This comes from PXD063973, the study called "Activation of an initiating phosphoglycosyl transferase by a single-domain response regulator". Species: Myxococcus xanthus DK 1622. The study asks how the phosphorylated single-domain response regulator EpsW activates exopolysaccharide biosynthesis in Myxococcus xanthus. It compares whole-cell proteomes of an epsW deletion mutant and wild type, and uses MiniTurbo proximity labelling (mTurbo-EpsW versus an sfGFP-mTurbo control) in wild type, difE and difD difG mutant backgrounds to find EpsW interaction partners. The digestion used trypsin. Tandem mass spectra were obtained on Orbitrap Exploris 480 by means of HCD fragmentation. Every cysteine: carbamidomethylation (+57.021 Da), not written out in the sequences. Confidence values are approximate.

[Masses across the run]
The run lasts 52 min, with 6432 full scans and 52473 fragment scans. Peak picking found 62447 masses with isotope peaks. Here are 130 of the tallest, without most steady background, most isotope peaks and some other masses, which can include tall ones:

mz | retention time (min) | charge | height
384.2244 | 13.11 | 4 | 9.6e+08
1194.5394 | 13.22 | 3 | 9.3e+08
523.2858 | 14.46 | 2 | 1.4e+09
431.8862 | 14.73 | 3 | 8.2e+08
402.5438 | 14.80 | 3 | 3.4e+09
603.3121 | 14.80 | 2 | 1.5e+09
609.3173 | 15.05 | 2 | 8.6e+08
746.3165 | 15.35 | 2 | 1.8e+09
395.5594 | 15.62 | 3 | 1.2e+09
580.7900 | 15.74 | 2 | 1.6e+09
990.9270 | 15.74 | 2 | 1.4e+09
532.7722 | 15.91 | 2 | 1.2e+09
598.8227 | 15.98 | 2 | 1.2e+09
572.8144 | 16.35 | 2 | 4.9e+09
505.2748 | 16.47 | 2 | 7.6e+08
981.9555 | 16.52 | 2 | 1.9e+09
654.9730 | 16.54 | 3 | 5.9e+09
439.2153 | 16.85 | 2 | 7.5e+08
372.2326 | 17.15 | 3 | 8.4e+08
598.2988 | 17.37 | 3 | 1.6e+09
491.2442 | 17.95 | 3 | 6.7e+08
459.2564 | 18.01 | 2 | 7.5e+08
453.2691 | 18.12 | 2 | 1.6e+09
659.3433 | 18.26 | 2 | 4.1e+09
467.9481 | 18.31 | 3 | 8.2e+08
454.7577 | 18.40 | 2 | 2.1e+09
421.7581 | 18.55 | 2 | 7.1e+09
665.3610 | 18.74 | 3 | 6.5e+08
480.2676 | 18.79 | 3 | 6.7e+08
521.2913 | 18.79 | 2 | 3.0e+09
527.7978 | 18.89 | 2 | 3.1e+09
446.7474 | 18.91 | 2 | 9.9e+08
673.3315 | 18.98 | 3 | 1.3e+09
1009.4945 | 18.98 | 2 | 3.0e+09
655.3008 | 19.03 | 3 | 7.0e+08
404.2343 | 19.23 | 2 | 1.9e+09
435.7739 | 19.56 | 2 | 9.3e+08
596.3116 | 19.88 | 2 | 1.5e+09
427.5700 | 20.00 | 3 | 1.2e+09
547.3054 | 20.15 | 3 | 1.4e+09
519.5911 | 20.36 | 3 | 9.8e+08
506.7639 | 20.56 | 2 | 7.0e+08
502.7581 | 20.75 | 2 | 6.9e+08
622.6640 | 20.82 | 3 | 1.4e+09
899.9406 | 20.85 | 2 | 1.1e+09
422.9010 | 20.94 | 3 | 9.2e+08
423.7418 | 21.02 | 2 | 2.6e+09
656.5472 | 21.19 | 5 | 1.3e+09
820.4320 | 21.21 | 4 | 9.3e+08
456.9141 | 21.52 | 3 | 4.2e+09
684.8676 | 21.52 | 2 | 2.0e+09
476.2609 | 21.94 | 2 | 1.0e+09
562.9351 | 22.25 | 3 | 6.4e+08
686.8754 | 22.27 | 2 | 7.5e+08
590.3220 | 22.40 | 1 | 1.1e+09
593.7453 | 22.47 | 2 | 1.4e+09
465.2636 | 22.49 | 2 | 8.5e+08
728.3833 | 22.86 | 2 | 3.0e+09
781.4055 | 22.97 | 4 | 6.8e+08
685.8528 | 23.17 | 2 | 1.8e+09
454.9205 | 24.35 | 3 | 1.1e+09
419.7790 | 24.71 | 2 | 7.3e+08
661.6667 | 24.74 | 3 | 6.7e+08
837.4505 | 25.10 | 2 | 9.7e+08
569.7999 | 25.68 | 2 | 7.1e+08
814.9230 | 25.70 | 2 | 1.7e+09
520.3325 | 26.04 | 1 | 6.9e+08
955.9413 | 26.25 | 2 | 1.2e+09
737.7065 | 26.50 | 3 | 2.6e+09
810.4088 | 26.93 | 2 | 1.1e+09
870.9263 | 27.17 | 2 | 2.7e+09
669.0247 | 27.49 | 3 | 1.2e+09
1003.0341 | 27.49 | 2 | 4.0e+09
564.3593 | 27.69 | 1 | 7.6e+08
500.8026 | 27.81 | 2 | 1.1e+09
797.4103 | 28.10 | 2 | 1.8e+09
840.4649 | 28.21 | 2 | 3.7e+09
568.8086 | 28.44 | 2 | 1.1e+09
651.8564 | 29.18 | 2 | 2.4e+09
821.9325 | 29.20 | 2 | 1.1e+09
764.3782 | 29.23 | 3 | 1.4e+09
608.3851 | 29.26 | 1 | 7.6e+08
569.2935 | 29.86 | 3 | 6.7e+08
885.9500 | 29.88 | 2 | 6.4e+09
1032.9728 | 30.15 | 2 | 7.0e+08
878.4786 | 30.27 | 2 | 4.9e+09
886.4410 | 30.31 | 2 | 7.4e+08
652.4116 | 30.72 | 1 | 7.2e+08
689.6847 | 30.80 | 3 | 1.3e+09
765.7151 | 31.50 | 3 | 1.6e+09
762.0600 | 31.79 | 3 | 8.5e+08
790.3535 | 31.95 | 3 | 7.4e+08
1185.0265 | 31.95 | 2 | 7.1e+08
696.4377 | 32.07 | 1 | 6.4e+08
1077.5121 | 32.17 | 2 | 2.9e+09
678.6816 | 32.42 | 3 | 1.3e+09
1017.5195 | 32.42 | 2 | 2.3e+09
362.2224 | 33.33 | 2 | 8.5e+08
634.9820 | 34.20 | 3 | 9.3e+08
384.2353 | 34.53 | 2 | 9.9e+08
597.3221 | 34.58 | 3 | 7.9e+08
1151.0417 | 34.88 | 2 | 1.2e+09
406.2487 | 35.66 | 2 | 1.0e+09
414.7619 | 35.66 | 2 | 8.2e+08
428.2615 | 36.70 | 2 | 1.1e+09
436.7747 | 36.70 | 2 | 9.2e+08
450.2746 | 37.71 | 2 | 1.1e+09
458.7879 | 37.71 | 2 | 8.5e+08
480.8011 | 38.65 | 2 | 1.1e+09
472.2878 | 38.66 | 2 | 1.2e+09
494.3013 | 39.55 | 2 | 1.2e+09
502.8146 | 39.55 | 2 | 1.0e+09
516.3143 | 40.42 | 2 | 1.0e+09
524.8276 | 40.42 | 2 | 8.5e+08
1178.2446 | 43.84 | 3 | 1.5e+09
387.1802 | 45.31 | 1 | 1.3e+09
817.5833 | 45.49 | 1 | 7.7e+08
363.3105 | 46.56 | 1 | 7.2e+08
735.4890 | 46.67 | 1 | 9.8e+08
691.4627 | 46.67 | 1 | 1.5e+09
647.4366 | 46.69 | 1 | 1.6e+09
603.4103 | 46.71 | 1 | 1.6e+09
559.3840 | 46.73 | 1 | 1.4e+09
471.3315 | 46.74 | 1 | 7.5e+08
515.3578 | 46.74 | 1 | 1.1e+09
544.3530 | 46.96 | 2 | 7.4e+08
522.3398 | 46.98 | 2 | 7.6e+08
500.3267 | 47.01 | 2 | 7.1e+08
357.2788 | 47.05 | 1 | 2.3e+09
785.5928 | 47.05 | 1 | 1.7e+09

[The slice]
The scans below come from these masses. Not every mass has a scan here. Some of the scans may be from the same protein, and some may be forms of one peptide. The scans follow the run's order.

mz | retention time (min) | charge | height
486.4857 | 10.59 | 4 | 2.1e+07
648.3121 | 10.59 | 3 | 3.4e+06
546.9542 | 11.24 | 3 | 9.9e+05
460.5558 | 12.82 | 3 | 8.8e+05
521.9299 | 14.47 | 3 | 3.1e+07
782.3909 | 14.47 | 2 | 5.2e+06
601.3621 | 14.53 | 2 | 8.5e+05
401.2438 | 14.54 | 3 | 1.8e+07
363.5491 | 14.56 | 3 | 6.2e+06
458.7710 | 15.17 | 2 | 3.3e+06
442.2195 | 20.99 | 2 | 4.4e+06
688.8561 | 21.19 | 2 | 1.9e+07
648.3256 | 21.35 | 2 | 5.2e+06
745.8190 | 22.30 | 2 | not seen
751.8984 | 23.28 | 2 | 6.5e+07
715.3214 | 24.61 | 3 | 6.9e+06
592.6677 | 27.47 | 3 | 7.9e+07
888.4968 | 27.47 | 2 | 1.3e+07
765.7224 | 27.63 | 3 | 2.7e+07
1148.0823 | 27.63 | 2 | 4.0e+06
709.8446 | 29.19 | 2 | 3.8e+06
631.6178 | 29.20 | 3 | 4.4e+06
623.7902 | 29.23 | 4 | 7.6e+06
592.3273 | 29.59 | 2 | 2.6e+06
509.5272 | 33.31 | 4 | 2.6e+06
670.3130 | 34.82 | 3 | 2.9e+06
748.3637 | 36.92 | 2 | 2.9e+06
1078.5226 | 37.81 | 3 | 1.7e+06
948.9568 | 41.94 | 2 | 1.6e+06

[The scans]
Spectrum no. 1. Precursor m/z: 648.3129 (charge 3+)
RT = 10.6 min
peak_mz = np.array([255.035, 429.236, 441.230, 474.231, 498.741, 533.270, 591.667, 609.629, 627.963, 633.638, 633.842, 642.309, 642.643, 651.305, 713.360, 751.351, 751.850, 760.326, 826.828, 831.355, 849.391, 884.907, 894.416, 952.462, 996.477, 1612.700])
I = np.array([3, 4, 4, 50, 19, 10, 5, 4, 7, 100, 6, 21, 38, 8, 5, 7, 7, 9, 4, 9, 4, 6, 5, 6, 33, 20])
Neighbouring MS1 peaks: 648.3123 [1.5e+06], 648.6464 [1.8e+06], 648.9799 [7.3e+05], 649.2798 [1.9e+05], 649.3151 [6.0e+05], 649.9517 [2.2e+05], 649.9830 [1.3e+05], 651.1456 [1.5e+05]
Explained peaks:
y8++: 474.231
y12++: 651.305
y14++: 751.351
b6: 642.309
b7: 713.360
b9++: 441.230
b10: 996.477
b10++: 498.741
b16: 1612.700
b17++: 884.907
y6-NH3: 760.326
y7-NH3: 831.355
precursor-NH3+++: 642.643
y14++ isotope: 751.850
Candidate sequences:
* TPSRAEAPADVASEDDRR 90%

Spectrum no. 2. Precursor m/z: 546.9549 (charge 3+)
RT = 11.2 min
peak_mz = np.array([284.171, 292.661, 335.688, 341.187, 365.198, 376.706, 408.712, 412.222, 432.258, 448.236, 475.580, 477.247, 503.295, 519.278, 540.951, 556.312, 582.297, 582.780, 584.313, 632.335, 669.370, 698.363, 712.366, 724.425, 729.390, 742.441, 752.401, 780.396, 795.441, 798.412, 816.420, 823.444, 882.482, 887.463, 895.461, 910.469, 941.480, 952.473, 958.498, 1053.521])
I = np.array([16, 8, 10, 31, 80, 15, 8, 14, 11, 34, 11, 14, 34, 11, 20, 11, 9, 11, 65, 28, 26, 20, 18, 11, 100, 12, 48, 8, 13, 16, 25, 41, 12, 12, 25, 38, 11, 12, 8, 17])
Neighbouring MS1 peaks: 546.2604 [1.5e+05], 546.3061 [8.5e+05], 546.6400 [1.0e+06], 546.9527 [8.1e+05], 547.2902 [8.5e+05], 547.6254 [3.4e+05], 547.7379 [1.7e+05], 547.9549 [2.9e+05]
Explained peaks:
y4: 432.258
y5: 503.295
y6: 632.335
y7: 729.390
y7++: 365.198
y8: 816.420
y8++: 408.712
y9: 887.463
y10: 958.498
b6: 584.313
b6++: 292.661
b7++: 341.187
b8: 752.401
b8++: 376.706
b9: 823.444
b9++: 412.222
b10: 910.469
y7-NH3: 712.366
y8-H2O: 798.412
y10-NH3: 941.480
y11-H2O++: 519.278
a10: 882.482
precursor-H2O+++: 540.951
Candidate sequences:
* RPTTGAPAASPEAGTVR 99%

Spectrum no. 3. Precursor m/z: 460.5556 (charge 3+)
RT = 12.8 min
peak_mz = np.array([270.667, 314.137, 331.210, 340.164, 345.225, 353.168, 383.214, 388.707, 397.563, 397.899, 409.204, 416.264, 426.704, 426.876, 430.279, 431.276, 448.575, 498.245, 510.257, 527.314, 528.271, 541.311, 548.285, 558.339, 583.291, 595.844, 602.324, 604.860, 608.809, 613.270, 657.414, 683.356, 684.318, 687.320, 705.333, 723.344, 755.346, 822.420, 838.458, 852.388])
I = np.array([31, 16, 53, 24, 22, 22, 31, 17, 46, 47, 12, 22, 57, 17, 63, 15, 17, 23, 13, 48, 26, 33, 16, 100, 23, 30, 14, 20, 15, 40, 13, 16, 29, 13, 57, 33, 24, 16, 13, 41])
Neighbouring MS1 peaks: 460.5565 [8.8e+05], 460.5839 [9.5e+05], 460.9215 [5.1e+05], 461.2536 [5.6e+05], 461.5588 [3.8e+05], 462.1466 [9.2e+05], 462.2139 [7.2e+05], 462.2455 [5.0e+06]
Explained peaks:
y3: 383.214
y4: 498.245
y5: 613.270
y6: 684.318
y7: 755.346
y8: 852.388
y8++: 426.704
y12+++: 426.876
b3: 314.137
b5: 528.271
b5-H2O: 510.257
Candidate sequences:
* TPDTLPAADDAHR 99%

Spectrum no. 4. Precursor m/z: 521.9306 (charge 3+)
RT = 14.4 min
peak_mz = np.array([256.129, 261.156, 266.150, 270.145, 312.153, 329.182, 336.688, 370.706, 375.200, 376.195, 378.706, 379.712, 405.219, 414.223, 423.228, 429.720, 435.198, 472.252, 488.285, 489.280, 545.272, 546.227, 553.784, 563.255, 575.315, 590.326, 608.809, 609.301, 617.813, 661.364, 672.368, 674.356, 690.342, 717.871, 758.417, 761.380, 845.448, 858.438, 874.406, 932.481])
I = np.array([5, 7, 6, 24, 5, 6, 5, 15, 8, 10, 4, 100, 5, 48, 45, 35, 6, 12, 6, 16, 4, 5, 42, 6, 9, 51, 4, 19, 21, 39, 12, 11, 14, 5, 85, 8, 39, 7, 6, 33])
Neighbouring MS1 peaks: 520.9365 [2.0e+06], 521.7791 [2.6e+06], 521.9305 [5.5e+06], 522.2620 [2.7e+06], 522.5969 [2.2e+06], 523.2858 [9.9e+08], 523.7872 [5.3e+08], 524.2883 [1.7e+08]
Explained peaks:
y2: 261.156
y3: 375.200
y4: 488.285
y5: 575.315
y6: 672.368
y6++: 336.688
y8++: 472.252
y9++: 553.784
y10++: 617.813
y11++: 674.356
y12++: 717.871
y9-NH3++: 545.272
y10-H2O++: 608.809
y10-NH3++: 609.301
b3-H2O: 312.153
b7-H2O: 874.406
internal SLQ: 329.182
internal YRD: 435.198
internal QYRD: 563.255
Candidate sequences:
* ESLQYRDPSINNK 99%

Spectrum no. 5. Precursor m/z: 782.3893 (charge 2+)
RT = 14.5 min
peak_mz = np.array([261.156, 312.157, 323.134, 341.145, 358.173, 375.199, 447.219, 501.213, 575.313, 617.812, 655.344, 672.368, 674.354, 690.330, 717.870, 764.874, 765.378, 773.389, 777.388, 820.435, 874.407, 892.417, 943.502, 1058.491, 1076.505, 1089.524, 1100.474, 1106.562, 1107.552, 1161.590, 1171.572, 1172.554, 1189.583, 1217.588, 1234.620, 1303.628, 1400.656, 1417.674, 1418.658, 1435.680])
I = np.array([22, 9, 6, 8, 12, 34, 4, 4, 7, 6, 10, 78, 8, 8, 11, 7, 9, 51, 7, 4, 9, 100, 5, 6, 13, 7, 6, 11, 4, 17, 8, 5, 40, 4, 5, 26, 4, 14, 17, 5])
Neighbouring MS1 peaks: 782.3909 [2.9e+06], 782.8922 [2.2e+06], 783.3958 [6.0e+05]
Same neutral mass as scan 4, at another charge and at about the same time. Shared peaks include scan 4's y2, y3, y5, y6, y10++, y11++ and y12++.
Explained peaks:
y2: 261.156
y3: 375.199
y5: 575.313
y6: 672.368
y8: 943.502
y9: 1106.562
y10: 1234.620
y10++: 617.812
y11++: 674.354
y12++: 717.870
b6: 777.388
b7: 892.417
b9: 1076.505
b10: 1189.583
b11: 1303.628
b12: 1417.674
y3-NH3: 358.173
y6-NH3: 655.344
y9-NH3: 1089.524
y10-NH3: 1217.588
b3-H2O: 312.157
b7-H2O: 874.407
b9-H2O: 1058.491
b10-H2O: 1171.572
b10-NH3: 1172.554
b12-NH3: 1400.656
a10: 1161.590
precursor-H2O++: 773.389
Candidate sequences:
* ESLQYRDPSINNK 99%

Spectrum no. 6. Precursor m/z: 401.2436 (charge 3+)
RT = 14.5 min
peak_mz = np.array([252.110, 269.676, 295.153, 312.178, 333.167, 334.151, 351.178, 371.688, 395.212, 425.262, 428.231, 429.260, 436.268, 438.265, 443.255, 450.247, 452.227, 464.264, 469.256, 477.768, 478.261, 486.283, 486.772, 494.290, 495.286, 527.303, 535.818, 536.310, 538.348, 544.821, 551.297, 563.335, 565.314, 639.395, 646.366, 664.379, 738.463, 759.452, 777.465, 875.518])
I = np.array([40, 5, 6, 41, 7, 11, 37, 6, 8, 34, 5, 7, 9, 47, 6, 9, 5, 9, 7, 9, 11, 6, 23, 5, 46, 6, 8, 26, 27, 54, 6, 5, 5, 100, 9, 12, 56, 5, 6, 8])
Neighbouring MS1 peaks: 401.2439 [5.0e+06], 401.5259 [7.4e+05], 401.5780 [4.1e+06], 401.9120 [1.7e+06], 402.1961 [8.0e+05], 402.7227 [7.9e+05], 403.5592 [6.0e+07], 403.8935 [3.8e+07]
Explained peaks:
y2: 312.178
y3: 425.262
y4: 538.348
y4++: 269.676
y5: 639.395
y6: 738.463
y7: 875.518
y7++: 438.265
y8++: 495.286
y9++: 544.821
b4: 464.264
b5: 563.335
b6: 664.379
b7: 777.465
y2-NH3: 295.153
y7-H2O++: 429.260
y8-H2O++: 486.283
y8-NH3++: 486.772
y9-H2O++: 535.818
y9-NH3++: 536.310
b6-H2O: 646.366
b7-H2O: 759.452
a4: 436.268
internal NH: 252.110
internal VNH: 351.178
internal VNHV: 450.247
internal NHVT: 452.227
Candidate sequences:
* IVNHVTLIHR 99%

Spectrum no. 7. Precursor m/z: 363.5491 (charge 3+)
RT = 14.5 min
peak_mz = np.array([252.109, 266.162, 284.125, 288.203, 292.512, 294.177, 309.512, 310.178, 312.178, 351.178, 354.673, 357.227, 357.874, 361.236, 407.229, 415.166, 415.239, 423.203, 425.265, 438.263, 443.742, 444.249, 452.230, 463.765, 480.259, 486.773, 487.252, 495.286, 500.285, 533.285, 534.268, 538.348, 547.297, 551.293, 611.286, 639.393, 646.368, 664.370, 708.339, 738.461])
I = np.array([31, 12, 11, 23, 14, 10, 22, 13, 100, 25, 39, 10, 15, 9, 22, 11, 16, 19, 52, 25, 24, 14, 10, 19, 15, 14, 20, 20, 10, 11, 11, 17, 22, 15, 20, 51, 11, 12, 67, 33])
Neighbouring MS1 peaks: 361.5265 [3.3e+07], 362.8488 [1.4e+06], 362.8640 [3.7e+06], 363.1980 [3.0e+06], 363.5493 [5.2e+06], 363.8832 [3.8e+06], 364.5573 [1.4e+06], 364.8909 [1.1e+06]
Compared with scan 6, the neutral mass is about 113.08 Da lighter. The two peak together, so the shorter may have broken off the longer in the ion source. Shared peaks include scan 6's y2, y3, y4, y5, y6, y7++ and y8++. Shifted by that mass: scan 6's b4 to 351.178 (b3 here), b6 to 551.293 (b5 here).
Explained peaks:
y2: 312.178
y3: 425.265
y4: 538.348
y5: 639.393
y6: 738.461
y7++: 438.263
y7+++: 292.512
y8++: 495.286
b3: 351.178
b5: 551.293
y8-NH3++: 486.773
b5-H2O: 533.285
b5-NH3: 534.268
b6-H2O: 646.368
precursor-NH3+++: 357.874
internal NH: 252.109
Candidate sequences:
* VNHVTLIHR 99%

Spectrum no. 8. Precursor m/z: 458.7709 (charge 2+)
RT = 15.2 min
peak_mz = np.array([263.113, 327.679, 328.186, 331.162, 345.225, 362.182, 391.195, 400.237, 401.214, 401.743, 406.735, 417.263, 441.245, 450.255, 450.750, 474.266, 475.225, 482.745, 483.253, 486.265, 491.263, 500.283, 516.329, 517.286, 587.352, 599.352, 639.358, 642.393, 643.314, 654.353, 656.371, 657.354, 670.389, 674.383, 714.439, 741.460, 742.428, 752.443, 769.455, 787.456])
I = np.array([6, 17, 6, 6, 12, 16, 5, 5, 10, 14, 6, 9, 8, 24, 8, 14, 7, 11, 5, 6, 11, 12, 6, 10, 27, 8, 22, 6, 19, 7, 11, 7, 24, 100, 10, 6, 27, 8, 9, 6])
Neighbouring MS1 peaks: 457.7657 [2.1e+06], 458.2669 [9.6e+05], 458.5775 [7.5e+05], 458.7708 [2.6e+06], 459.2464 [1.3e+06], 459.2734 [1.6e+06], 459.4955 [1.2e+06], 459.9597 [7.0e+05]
Explained peaks:
y3: 401.214
y4: 500.283
y5: 656.371
y6: 769.455
b3: 417.263
b4: 516.329
b6: 742.428
y4-NH3: 483.253
y5-NH3: 639.358
y6-NH3: 752.443
b3-NH3: 400.237
precursor-NH3++: 450.255
Candidate sequences:
* FIRVPER 99%

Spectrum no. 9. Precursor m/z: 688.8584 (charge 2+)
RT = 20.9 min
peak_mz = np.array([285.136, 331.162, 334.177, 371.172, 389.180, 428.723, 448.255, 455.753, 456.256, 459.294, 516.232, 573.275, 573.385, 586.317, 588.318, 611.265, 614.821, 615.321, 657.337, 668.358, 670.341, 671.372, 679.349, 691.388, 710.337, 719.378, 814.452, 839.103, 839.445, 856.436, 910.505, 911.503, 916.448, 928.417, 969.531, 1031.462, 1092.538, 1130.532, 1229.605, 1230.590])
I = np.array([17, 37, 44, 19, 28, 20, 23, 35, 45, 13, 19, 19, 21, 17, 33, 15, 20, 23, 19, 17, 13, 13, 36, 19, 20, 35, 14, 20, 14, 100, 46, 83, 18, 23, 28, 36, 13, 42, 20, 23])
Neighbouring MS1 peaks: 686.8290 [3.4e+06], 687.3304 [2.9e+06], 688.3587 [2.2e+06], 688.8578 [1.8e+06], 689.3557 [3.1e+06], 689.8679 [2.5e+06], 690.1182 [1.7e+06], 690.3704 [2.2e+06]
Explained peaks:
y4: 459.294
y6: 719.378
y7: 856.436
y7++: 428.723
y8: 969.531
y10++: 586.317
y11++: 614.821
b6: 657.337
b9: 1031.462
b9++: 516.232
b10: 1130.532
b11: 1229.605
b4-H2O: 389.180
precursor-H2O++: 679.349
y11++ isotope: 615.321
Candidate sequences:
* FGTTIHMENVVK isolated at M+1 99%

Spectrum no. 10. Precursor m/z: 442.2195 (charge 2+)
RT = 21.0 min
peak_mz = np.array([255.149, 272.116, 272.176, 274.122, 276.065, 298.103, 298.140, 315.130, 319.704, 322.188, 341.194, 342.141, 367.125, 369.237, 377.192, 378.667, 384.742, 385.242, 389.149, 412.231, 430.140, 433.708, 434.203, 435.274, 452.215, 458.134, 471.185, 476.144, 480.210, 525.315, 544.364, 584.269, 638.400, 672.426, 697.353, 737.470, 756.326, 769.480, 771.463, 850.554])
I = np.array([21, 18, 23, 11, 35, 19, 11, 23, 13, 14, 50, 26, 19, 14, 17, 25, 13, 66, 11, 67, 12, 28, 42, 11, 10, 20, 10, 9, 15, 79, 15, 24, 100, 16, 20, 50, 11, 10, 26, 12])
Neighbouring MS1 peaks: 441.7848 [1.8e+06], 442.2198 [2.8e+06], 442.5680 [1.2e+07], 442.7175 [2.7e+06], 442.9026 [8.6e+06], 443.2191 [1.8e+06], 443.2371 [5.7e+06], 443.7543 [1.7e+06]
Explained peaks:
y3: 342.141
y4: 471.185
y5: 584.269
y6: 697.353
a2: 272.176
precursor-NH3++: 433.708
Candidate sequences:
* WLIEHGE 90%
Likely interfering peptide: EADCIVLIAHGK (3+), giving y3 341.194, y4 412.231, b4 476.144, y5 525.315, y6 638.400, y7 737.470, y8 850.554

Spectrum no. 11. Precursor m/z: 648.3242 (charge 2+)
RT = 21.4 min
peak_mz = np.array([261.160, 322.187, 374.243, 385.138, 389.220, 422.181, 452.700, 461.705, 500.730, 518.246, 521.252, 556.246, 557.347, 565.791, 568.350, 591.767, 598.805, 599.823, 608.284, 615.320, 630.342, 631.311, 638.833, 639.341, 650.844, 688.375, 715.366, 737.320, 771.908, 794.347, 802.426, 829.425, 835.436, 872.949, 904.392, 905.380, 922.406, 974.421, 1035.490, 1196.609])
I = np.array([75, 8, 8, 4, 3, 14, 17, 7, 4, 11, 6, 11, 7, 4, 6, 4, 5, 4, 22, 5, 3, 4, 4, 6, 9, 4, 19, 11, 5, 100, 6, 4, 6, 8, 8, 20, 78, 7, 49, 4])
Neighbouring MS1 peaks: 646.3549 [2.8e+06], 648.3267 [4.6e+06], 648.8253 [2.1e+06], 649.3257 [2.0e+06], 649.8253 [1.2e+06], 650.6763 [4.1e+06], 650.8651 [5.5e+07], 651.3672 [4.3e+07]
Explained peaks:
y3: 422.181
y4: 521.252
y5: 608.284
y6: 737.320
y7: 794.347
y8: 922.406
y8++: 461.705
y9: 1035.490
y9++: 518.246
b2: 261.160
b3: 374.243
b6: 688.375
y8-H2O: 904.392
y8-NH3: 905.380
y8-H2O++: 452.700
y10-H2O++: 565.791
Candidate sequences:
* FLIQGESVSCR 99%

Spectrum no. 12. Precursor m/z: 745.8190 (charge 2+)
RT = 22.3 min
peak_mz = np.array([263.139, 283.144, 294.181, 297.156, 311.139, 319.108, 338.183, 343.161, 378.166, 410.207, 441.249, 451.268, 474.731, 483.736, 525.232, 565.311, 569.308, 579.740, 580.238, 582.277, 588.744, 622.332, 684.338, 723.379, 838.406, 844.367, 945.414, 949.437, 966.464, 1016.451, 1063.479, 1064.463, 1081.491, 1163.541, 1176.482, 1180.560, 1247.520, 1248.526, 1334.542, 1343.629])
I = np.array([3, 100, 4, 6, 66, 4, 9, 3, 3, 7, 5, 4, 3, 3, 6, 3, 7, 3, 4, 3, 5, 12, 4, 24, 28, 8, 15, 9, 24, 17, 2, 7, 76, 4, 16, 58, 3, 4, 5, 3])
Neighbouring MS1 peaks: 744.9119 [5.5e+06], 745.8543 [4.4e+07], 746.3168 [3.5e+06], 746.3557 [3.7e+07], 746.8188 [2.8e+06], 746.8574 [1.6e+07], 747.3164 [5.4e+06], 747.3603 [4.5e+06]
Explained peaks:
y2: 294.181
y3: 441.249
y5: 569.308
y6: 684.338
y7: 844.367
y8: 945.414
y9: 1016.451
y10: 1176.482
y10++: 588.744
y11: 1247.520
y12: 1334.542
y10-H2O++: 579.740
b4-H2O: 297.156
y10-H2O++ isotope: 580.238
y11 isotope: 1248.526
Candidate sequences:
* GVSACATCDGAFFK 90%
Likely interfering peptide: FYVDQDTGNLYR (2+), giving b2 311.139, y2 338.183, b3 410.207, y3 451.268, b4 525.232, y4 565.311, y5 622.332, y6 723.379, y7 838.406, y8 966.464, y9 1081.491, y10 1180.560, y11 1343.629

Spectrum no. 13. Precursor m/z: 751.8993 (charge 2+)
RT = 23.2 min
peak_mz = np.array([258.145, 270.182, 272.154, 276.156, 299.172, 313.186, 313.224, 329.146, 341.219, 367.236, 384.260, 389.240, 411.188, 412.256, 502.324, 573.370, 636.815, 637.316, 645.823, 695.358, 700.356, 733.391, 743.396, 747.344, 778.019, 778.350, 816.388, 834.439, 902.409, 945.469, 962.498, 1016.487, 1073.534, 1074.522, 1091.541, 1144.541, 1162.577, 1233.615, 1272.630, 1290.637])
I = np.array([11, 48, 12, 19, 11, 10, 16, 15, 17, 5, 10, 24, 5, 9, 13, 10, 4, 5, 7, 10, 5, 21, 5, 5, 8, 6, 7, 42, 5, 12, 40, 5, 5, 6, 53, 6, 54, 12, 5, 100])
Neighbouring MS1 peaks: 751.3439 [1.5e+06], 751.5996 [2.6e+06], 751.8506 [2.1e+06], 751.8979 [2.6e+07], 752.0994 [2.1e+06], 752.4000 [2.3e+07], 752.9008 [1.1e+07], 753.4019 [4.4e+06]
Explained peaks:
y2: 276.156
y3: 389.240
y4: 502.324
y6: 733.391
y7: 834.439
y8: 962.498
y9: 1091.541
y10: 1162.577
y11: 1233.615
y12: 1290.637
y12++: 645.823
y13++: 695.358
b3: 270.182
b4: 341.219
b5: 412.256
y2-H2O: 258.145
y8-NH3: 945.469
y9-H2O: 1073.534
y9-NH3: 1074.522
y12-H2O: 1272.630
y12-H2O++: 636.815
a4: 313.224
a5: 384.260
internal VGAA: 299.172
internal AEQ: 329.146
y12-H2O++ isotope: 637.316
Candidate sequences:
* LVGAAEQTCALLEK 99%

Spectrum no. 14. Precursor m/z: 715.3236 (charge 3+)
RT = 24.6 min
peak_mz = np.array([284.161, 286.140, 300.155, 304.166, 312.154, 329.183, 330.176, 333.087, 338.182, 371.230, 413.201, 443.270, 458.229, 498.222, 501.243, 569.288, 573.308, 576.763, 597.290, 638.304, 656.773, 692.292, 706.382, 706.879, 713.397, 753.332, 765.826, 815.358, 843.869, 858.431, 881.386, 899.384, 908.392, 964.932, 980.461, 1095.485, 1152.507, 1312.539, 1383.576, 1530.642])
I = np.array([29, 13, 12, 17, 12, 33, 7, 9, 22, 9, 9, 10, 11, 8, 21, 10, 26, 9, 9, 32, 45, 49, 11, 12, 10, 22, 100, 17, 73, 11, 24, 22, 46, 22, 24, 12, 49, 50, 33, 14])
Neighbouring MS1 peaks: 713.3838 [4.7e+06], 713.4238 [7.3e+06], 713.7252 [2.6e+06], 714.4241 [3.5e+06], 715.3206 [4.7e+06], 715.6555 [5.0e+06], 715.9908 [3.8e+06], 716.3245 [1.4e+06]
Explained peaks:
y2: 338.182
y3: 501.243
y4: 638.304
y5: 753.332
y6: 881.386
y7: 980.461
y8: 1095.485
y9: 1152.507
y9++: 576.763
y10: 1312.539
y10++: 656.773
y11: 1383.576
y11++: 692.292
y12: 1530.642
y12++: 765.826
y13++: 815.358
y14++: 843.869
y15++: 908.392
y16++: 964.932
b3: 329.183
b4: 458.229
y15-H2O++: 899.384
b3-NH3: 312.154
b5-NH3: 498.222
b6-NH3: 597.290
internal EGV: 286.140
internal IEG: 300.155
internal GVF: 304.166
internal CGD: 333.087
Candidate sequences:
* TNIEGVFACGDVQDHYYR 99%

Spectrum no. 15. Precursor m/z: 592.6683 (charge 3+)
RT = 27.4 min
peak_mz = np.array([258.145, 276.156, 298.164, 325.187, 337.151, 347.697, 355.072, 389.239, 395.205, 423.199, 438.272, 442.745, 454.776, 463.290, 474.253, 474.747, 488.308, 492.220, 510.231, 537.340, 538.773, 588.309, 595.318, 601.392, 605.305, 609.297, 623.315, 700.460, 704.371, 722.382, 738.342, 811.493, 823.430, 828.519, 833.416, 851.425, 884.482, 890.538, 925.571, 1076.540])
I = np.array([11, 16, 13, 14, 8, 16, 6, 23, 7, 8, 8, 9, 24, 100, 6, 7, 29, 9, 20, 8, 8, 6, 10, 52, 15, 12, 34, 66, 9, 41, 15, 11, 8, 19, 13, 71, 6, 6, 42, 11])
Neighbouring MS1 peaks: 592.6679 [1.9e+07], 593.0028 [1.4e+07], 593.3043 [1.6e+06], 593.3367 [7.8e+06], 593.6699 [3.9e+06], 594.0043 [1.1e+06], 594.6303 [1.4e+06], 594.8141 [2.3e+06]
Explained peaks:
y2: 276.156
y3: 389.239
y4: 488.308
y5: 601.392
y6: 700.460
y7: 828.519
y8: 925.571
y8++: 463.290
b4: 423.199
b5: 510.231
b6: 623.315
b7: 722.382
b8: 851.425
b9++: 474.747
b10: 1076.540
b10++: 538.773
b11++: 588.309
y7-NH3: 811.493
y8-NH3++: 454.776
b5-H2O: 492.220
b6-H2O: 605.305
b7-H2O: 704.371
b8-H2O: 833.416
a3: 258.145
a4: 395.205
a6: 595.318
a8: 823.430
internal PQV: 325.187
internal PQVI: 438.272
internal PQVIV: 537.340
Candidate sequences:
* LDGHSIVEPQVIVLEK 99%

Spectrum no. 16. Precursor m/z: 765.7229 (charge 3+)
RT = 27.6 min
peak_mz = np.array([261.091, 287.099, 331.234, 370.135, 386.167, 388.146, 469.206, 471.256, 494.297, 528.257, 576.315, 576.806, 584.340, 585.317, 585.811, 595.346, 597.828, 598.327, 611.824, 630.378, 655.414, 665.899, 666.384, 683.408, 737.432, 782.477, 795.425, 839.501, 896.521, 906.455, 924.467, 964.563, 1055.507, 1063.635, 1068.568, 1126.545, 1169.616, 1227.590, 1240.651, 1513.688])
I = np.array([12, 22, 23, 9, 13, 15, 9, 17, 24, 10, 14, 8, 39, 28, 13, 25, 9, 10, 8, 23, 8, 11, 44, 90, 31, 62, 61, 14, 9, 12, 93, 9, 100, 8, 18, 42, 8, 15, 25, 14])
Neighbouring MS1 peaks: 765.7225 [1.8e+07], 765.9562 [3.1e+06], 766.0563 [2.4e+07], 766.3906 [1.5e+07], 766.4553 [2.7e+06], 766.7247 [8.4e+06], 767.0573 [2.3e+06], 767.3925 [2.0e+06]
Explained peaks:
y3: 331.234
y4: 494.297
y5: 595.346
y6: 666.384
y7: 795.425
y8: 924.467
y9: 1055.507
y9++: 528.257
y10: 1126.545
y11: 1227.590
y15: 1513.688
b4: 471.256
b5: 584.340
b6: 683.408
b7: 782.477
b8: 839.501
b9: 896.521
b11: 1068.568
b12: 1169.616
b12++: 585.317
b13: 1240.651
y8-H2O: 906.455
b13-H2O++: 611.824
a6: 655.414
internal ME: 261.091
internal GGGD: 287.099
Candidate sequences:
* KQDVLVVGGGDTAMEEATYLAK 99%

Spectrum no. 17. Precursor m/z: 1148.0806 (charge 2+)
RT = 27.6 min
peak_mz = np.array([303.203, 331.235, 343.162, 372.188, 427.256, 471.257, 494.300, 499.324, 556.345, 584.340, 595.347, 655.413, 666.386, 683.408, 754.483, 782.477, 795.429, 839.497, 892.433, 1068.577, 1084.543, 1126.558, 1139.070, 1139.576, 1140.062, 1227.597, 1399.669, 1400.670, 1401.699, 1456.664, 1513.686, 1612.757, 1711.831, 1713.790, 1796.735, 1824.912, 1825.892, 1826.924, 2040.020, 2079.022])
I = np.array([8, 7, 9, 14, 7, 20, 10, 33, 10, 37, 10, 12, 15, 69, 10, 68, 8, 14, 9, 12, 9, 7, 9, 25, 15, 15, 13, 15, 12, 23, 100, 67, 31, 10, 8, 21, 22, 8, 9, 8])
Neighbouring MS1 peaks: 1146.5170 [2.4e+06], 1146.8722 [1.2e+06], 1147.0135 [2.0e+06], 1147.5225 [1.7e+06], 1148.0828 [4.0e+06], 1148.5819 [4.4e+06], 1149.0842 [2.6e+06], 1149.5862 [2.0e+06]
Same neutral mass as scan 16, in a different charge state and at about the same time. Shared peaks include scan 16's y3, y4, y5, y6, y7, y10, y11 and y15.
Explained peaks:
y3: 331.235
y4: 494.300
y5: 595.347
y6: 666.386
y7: 795.429
y10: 1126.558
y11: 1227.597
y13: 1399.669
y14: 1456.664
y15: 1513.686
y16: 1612.757
y17: 1711.831
y18: 1824.912
b3: 372.188
b4: 471.257
b5: 584.340
b6: 683.408
b7: 782.477
b8: 839.497
b11: 1068.577
b18-H2O++: 892.433
a5: 556.345
a6: 655.413
a7: 754.483
precursor-H2O++: 1139.070
precursor-NH3++: 1139.576
internal QDV: 343.162
internal DVLV: 427.256
y13 isotope: 1400.670
Candidate sequences:
* KQDVLVVGGGDTAMEEATYLAK 99%

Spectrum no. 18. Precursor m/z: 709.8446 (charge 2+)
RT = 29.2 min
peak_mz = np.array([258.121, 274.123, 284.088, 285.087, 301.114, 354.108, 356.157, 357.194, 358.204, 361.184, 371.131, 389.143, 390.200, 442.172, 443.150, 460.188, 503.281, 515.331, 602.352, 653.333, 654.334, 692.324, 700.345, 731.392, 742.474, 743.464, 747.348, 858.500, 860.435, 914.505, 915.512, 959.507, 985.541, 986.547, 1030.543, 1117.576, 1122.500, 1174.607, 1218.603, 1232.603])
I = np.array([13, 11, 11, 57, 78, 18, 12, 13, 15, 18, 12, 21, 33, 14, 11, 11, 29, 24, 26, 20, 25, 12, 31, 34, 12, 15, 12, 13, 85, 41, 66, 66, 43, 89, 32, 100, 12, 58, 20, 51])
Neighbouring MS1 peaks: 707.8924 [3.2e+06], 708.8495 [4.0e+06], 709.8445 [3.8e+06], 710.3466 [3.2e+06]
Explained peaks:
y4: 390.200
y5: 503.281
y6: 602.352
y7: 731.392
y8: 860.435
y9: 959.507
y10: 1030.543
y11: 1117.576
y12: 1232.603
b3: 389.143
b4: 460.188
y7-H2O++: 357.194
b3-H2O: 371.131
b4-H2O: 442.172
a2: 274.123
Candidate sequences:
* WDSAVEEVLGDAK 99%

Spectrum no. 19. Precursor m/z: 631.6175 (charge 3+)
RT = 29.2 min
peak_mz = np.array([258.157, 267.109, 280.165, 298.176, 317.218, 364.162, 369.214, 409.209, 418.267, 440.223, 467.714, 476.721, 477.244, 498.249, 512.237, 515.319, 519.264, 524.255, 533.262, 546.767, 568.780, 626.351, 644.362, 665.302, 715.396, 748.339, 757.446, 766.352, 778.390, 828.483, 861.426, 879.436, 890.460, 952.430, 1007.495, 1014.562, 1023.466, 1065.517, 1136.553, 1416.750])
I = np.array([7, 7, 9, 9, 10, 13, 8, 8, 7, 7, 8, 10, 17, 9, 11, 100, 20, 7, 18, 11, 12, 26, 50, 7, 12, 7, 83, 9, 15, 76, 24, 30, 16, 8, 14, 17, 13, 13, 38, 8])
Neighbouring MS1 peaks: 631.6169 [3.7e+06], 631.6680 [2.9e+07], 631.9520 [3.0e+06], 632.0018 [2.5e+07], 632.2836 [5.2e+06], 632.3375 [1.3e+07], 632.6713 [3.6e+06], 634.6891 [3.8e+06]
Explained peaks: none made
Candidate sequences:
* VMDLMGDTLCCVVHDK 60%
Likely interfering peptide: LPEHPGFTWAIEPTVAK (3+), giving y3 317.218, y4 418.267, b4 477.244, y5 515.319, y6 644.362, y7 757.446, b7 778.390, y8 828.483, b8 879.436, y9 1014.562, b9 1065.517, b10 1136.553, y13 1416.750

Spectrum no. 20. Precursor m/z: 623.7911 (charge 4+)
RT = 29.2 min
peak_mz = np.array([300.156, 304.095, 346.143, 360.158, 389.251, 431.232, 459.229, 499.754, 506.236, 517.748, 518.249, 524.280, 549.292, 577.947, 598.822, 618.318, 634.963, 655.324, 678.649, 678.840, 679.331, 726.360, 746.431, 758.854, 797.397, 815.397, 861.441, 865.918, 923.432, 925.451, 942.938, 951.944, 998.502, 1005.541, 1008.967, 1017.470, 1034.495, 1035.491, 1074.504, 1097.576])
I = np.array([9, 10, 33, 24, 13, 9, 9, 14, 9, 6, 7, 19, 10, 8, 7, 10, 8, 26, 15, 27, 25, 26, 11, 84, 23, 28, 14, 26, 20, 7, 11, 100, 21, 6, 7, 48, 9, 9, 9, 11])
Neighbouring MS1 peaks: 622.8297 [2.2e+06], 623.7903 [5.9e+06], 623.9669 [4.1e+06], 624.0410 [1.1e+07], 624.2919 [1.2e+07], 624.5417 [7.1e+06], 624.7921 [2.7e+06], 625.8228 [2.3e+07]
Explained peaks:
y3: 389.251
y5: 618.318
y7: 861.441
y8: 998.502
y8++: 499.754
y9: 1097.576
y9++: 549.292
y10++: 598.822
y11++: 678.840
y12++: 758.854
y12+++: 506.236
y13++: 815.397
y14++: 865.918
y15++: 923.432
y16++: 951.944
y16+++: 634.963
y17++: 1017.470
y17+++: 678.649
b3: 346.143
b4: 459.229
y16-H2O++: 942.938
a4: 431.232
internal MGD: 304.095
internal MDL: 360.158
Candidate sequences:
* VMDLMGDTLCCVVHDKNDLTR 99%

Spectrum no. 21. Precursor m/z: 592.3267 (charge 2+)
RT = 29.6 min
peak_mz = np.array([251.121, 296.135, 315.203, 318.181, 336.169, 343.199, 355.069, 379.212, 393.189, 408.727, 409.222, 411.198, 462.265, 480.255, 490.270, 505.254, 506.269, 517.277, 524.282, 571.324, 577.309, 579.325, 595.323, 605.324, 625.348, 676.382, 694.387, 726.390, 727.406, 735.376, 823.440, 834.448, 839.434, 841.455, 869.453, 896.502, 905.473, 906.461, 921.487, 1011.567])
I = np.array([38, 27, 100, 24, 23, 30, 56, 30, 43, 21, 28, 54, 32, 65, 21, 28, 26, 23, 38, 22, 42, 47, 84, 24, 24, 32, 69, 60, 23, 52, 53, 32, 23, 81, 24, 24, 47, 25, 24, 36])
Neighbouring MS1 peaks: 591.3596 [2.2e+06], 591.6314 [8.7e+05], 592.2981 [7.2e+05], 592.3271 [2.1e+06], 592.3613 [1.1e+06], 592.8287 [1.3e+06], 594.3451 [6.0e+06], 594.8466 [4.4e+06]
Explained peaks:
y4: 411.198
y5: 524.282
y6: 595.323
y7: 694.387
y8: 841.455
y10: 1011.567
b4: 343.199
b5: 490.270
y3-H2O: 336.169
y4-H2O: 393.189
y5-H2O: 506.269
y6-H2O: 577.309
y7-H2O: 676.382
y8-H2O: 823.440
b6-H2O: 571.324
a4: 315.203
internal GHT: 296.135
internal GLF: 318.181
internal AIGH: 379.212
internal IGHT: 409.222
Candidate sequences:
* ATGLFVAIGHTP 99%

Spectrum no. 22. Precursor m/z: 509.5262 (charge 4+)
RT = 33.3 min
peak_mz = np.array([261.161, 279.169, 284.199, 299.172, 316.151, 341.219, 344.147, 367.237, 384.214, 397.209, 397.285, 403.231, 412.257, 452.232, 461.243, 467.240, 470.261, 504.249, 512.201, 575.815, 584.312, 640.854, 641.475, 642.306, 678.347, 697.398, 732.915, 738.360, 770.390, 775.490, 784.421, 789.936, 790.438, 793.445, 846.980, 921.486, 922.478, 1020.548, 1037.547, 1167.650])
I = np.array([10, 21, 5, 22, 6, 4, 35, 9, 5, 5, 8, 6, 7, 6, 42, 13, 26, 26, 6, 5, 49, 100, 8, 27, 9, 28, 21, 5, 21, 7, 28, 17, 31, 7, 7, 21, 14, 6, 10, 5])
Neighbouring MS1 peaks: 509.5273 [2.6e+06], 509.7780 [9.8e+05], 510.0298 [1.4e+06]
Explained peaks:
y4: 470.261
y7: 784.421
y8: 921.486
y8++: 461.243
y9: 1020.548
y10++: 584.312
y11++: 640.854
y12++: 697.398
y13++: 732.915
y14++: 789.936
b3: 344.147
b6: 642.306
a3: 316.151
internal LF: 261.161
internal LNA: 299.172
internal LLN: 341.219
internal LLNA: 412.257
y14++ isotope: 790.438
Candidate sequences:
* DDLLNALLFVHGKEPEPK 99%

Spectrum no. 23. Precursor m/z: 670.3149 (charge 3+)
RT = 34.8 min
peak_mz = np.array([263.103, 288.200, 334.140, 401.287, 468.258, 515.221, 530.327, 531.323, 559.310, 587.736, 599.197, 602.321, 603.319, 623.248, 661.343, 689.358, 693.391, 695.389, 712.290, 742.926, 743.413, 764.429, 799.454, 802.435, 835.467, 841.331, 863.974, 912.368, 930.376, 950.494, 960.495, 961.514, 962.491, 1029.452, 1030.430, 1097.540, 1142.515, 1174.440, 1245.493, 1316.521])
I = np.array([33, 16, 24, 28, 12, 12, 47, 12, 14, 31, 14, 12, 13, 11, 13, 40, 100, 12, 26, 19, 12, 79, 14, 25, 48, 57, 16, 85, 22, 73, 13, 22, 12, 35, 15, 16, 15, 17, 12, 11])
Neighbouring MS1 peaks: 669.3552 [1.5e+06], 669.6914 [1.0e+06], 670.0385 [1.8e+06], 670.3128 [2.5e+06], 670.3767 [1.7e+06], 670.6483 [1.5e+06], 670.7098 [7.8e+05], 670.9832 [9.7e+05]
Explained peaks:
y2: 288.200
y3: 401.287
y4: 530.327
y5: 693.391
y6: 764.429
y7: 835.467
y8: 950.494
b7: 712.290
b8: 841.331
b9: 912.368
b11++: 587.736
b12: 1245.493
b12++: 623.248
internal FD: 263.103
internal AFD: 334.140
Candidate sequences:
* SDSHGDLEAFDAAYELLR 99%

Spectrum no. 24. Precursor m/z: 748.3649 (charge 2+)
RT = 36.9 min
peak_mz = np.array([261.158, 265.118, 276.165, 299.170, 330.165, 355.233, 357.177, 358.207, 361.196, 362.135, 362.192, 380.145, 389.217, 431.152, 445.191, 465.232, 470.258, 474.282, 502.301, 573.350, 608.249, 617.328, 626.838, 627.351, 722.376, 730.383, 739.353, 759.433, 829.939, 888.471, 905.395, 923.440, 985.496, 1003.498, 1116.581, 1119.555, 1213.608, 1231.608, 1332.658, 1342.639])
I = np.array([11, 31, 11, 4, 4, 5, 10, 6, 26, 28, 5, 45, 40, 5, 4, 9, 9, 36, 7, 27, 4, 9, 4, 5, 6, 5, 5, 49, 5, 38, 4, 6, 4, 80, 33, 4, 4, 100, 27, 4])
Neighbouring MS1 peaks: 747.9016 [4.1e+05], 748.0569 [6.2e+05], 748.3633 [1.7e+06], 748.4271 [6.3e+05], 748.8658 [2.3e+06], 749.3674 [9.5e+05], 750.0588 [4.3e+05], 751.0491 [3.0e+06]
Explained peaks:
y2: 361.196
y3: 474.282
y4: 573.350
y5: 759.433
y6: 888.471
y7: 1003.498
y8: 1116.581
y9: 1231.608
y10: 1332.658
b2: 265.118
b3: 380.145
b5: 608.249
y7-H2O: 985.496
y9-H2O: 1213.608
b3-H2O: 362.135
precursor-H2O++: 739.353
internal TDL: 330.165
internal DEW: 431.152
internal TDLD: 445.191
Candidate sequences:
* YTDLDEWVLWR 99%

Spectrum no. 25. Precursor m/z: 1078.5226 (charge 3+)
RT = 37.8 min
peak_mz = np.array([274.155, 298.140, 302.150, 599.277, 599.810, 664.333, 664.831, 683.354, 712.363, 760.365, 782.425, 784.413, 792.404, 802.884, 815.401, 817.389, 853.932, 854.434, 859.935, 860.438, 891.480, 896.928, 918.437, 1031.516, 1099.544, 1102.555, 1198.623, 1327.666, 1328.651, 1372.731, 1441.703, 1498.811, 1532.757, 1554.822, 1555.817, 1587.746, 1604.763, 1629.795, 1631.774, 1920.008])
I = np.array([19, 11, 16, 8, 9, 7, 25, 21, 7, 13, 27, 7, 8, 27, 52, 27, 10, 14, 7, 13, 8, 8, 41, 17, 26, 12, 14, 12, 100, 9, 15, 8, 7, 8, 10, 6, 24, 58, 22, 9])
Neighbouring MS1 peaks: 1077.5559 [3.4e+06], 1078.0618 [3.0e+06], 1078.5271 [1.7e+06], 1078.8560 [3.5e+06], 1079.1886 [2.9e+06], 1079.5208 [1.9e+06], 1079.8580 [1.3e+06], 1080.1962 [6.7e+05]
Explained peaks:
y6: 760.365
y7: 817.389
y8: 918.437
y9: 1031.516
y10: 1102.555
y12: 1328.651
y12++: 664.831
y15: 1629.795
y15++: 815.401
y16++: 896.928
b7: 683.354
b8: 782.425
b11: 1099.544
b12: 1198.623
b13: 1327.666
b14: 1441.703
b15: 1604.763
b15-NH3: 1587.746
internal PEA: 298.140
internal PGF: 302.150
Candidate sequences:
* VPGGQLMVTTDVENYPGFPEAITGPELMDR 85%
* PVGGQLMVTTDVENYPGFPEAITGPELMDR 5%

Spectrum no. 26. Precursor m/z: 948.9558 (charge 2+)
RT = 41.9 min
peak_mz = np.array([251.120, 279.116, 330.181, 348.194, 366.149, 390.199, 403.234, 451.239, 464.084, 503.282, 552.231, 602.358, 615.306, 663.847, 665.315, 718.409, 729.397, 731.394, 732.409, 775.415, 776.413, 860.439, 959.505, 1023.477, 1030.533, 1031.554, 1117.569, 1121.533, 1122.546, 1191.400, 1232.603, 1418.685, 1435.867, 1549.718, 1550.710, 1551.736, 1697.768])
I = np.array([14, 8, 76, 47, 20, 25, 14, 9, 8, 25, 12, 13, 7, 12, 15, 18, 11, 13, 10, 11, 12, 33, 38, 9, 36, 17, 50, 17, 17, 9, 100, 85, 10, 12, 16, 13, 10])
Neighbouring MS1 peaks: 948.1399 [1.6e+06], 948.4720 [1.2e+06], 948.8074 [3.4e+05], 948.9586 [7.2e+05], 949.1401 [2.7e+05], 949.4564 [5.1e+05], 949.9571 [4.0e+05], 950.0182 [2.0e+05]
Compared with scan 18, the neutral mass is about 478.22 Da heavier. The peaks in common include scan 18's y5, y6, y7, y8, y9, y10, y11 and y12.
Explained peaks:
y4: 390.199
y5: 503.282
y6: 602.358
y7: 731.394
y8: 860.439
y9: 959.505
y10: 1030.533
y11: 1117.569
y12: 1232.603
y13: 1418.685
y14: 1549.718
b3: 348.194
b5: 665.315
b3-H2O: 330.181
internal FM-CO: 251.120
internal FM: 279.116
internal SFM: 366.149
internal SFMW: 552.231
y14 isotope: 1550.710
Candidate sequences:
* ISFMWDSAVEEVLGDAK 99%

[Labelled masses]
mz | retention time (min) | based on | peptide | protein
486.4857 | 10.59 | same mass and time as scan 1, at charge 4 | TPSRAEAPADVASEDDRR | Calcineurin-like phosphoesterase domain-containing protein (Q1D4R2)
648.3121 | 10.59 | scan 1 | TPSRAEAPADVASEDDRR | Calcineurin-like phosphoesterase domain-containing protein (Q1D4R2)
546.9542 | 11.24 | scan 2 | RPTTGAPAASPEAGTVR | pkn13
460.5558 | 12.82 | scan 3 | TPDTLPAADDAHR | pkn13
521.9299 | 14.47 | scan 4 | ESLQYRDPSINNK | Calcineurin-like phosphoesterase domain-containing protein (Q1D4R2)
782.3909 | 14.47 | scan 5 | ESLQYRDPSINNK | Calcineurin-like phosphoesterase domain-containing protein (Q1D4R2)
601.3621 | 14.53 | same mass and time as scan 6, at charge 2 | IVNHVTLIHR | trxB
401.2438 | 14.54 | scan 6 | IVNHVTLIHR | trxB
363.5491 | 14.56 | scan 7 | VNHVTLIHR | trxB
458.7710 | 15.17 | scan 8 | FIRVPER | Calcineurin-like phosphoesterase domain-containing protein (Q1D4R2)
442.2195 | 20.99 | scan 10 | WLIEHGE | trxB
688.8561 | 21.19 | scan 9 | FGTTIHMENVVK isolated at M+1 | trxB
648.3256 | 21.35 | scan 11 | FLIQGESVSCR | trxB
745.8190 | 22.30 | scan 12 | GVSACATCDGAFFK | trxB
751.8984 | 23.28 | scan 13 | LVGAAEQTCALLEK | Calcineurin-like phosphoesterase domain-containing protein (Q1D4R2)
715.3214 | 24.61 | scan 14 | TNIEGVFACGDVQDHYYR | trxB
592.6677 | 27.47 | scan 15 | LDGHSIVEPQVIVLEK | Calcineurin-like phosphoesterase domain-containing protein (Q1D4R2)
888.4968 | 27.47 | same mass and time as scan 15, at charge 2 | LDGHSIVEPQVIVLEK | Calcineurin-like phosphoesterase domain-containing protein (Q1D4R2)
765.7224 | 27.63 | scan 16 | KQDVLVVGGGDTAMEEATYLAK | trxB
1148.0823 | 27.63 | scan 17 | KQDVLVVGGGDTAMEEATYLAK | trxB
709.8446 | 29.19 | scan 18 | WDSAVEEVLGDAK | trxB
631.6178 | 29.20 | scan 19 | VMDLMGDTLCCVVHDK (uncertain) | Calcineurin-like phosphoesterase domain-containing protein (Q1D4R2), if the peptide is right
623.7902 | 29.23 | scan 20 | VMDLMGDTLCCVVHDKNDLTR | Calcineurin-like phosphoesterase domain-containing protein (Q1D4R2)
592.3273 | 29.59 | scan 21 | ATGLFVAIGHTP | trxB
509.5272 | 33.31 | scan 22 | DDLLNALLFVHGKEPEPK | Calcineurin-like phosphoesterase domain-containing protein (Q1D4R2)
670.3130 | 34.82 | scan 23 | SDSHGDLEAFDAAYELLR | Calcineurin-like phosphoesterase domain-containing protein (Q1D4R2)
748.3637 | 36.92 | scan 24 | YTDLDEWVLWR | Calcineurin-like phosphoesterase domain-containing protein (Q1D4R2)
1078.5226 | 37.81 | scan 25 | VPGGQLMVTTDVENYPGFPEAITGPELMDR | trxB
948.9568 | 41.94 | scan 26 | ISFMWDSAVEEVLGDAK | trxB

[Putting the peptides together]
- Scans 1, 4, 5, 8, 13, 15, 20, 22, 23 and 24: 9 peptides of Calcineurin-like phosphoesterase domain-containing protein (MXAN_4186, Q1D4R2). These scans cover residues 6-23, 37-47, 79-96, 102-160, 175-188 and 200-215 of its 223 residues. Scan 19 may belong here too.
- Scans 2 and 3: 2 peptides of Serine/threonine kinase PKN13 (pkn13, Q1DGB7). These scans cover residues 379-395 and 520-532 of its 935 residues.
- Scans 6, 7, 9, 10, 11, 12, 14, 16, 17, 18, 21, 25 and 26: 12 peptides of Thioredoxin reductase (trxB, Q1DAY1). These scans cover residues 47-76, 84-95, 103-113, 140-185, 205-221, 241-252, 278-295 and 314-320 of its 320 residues.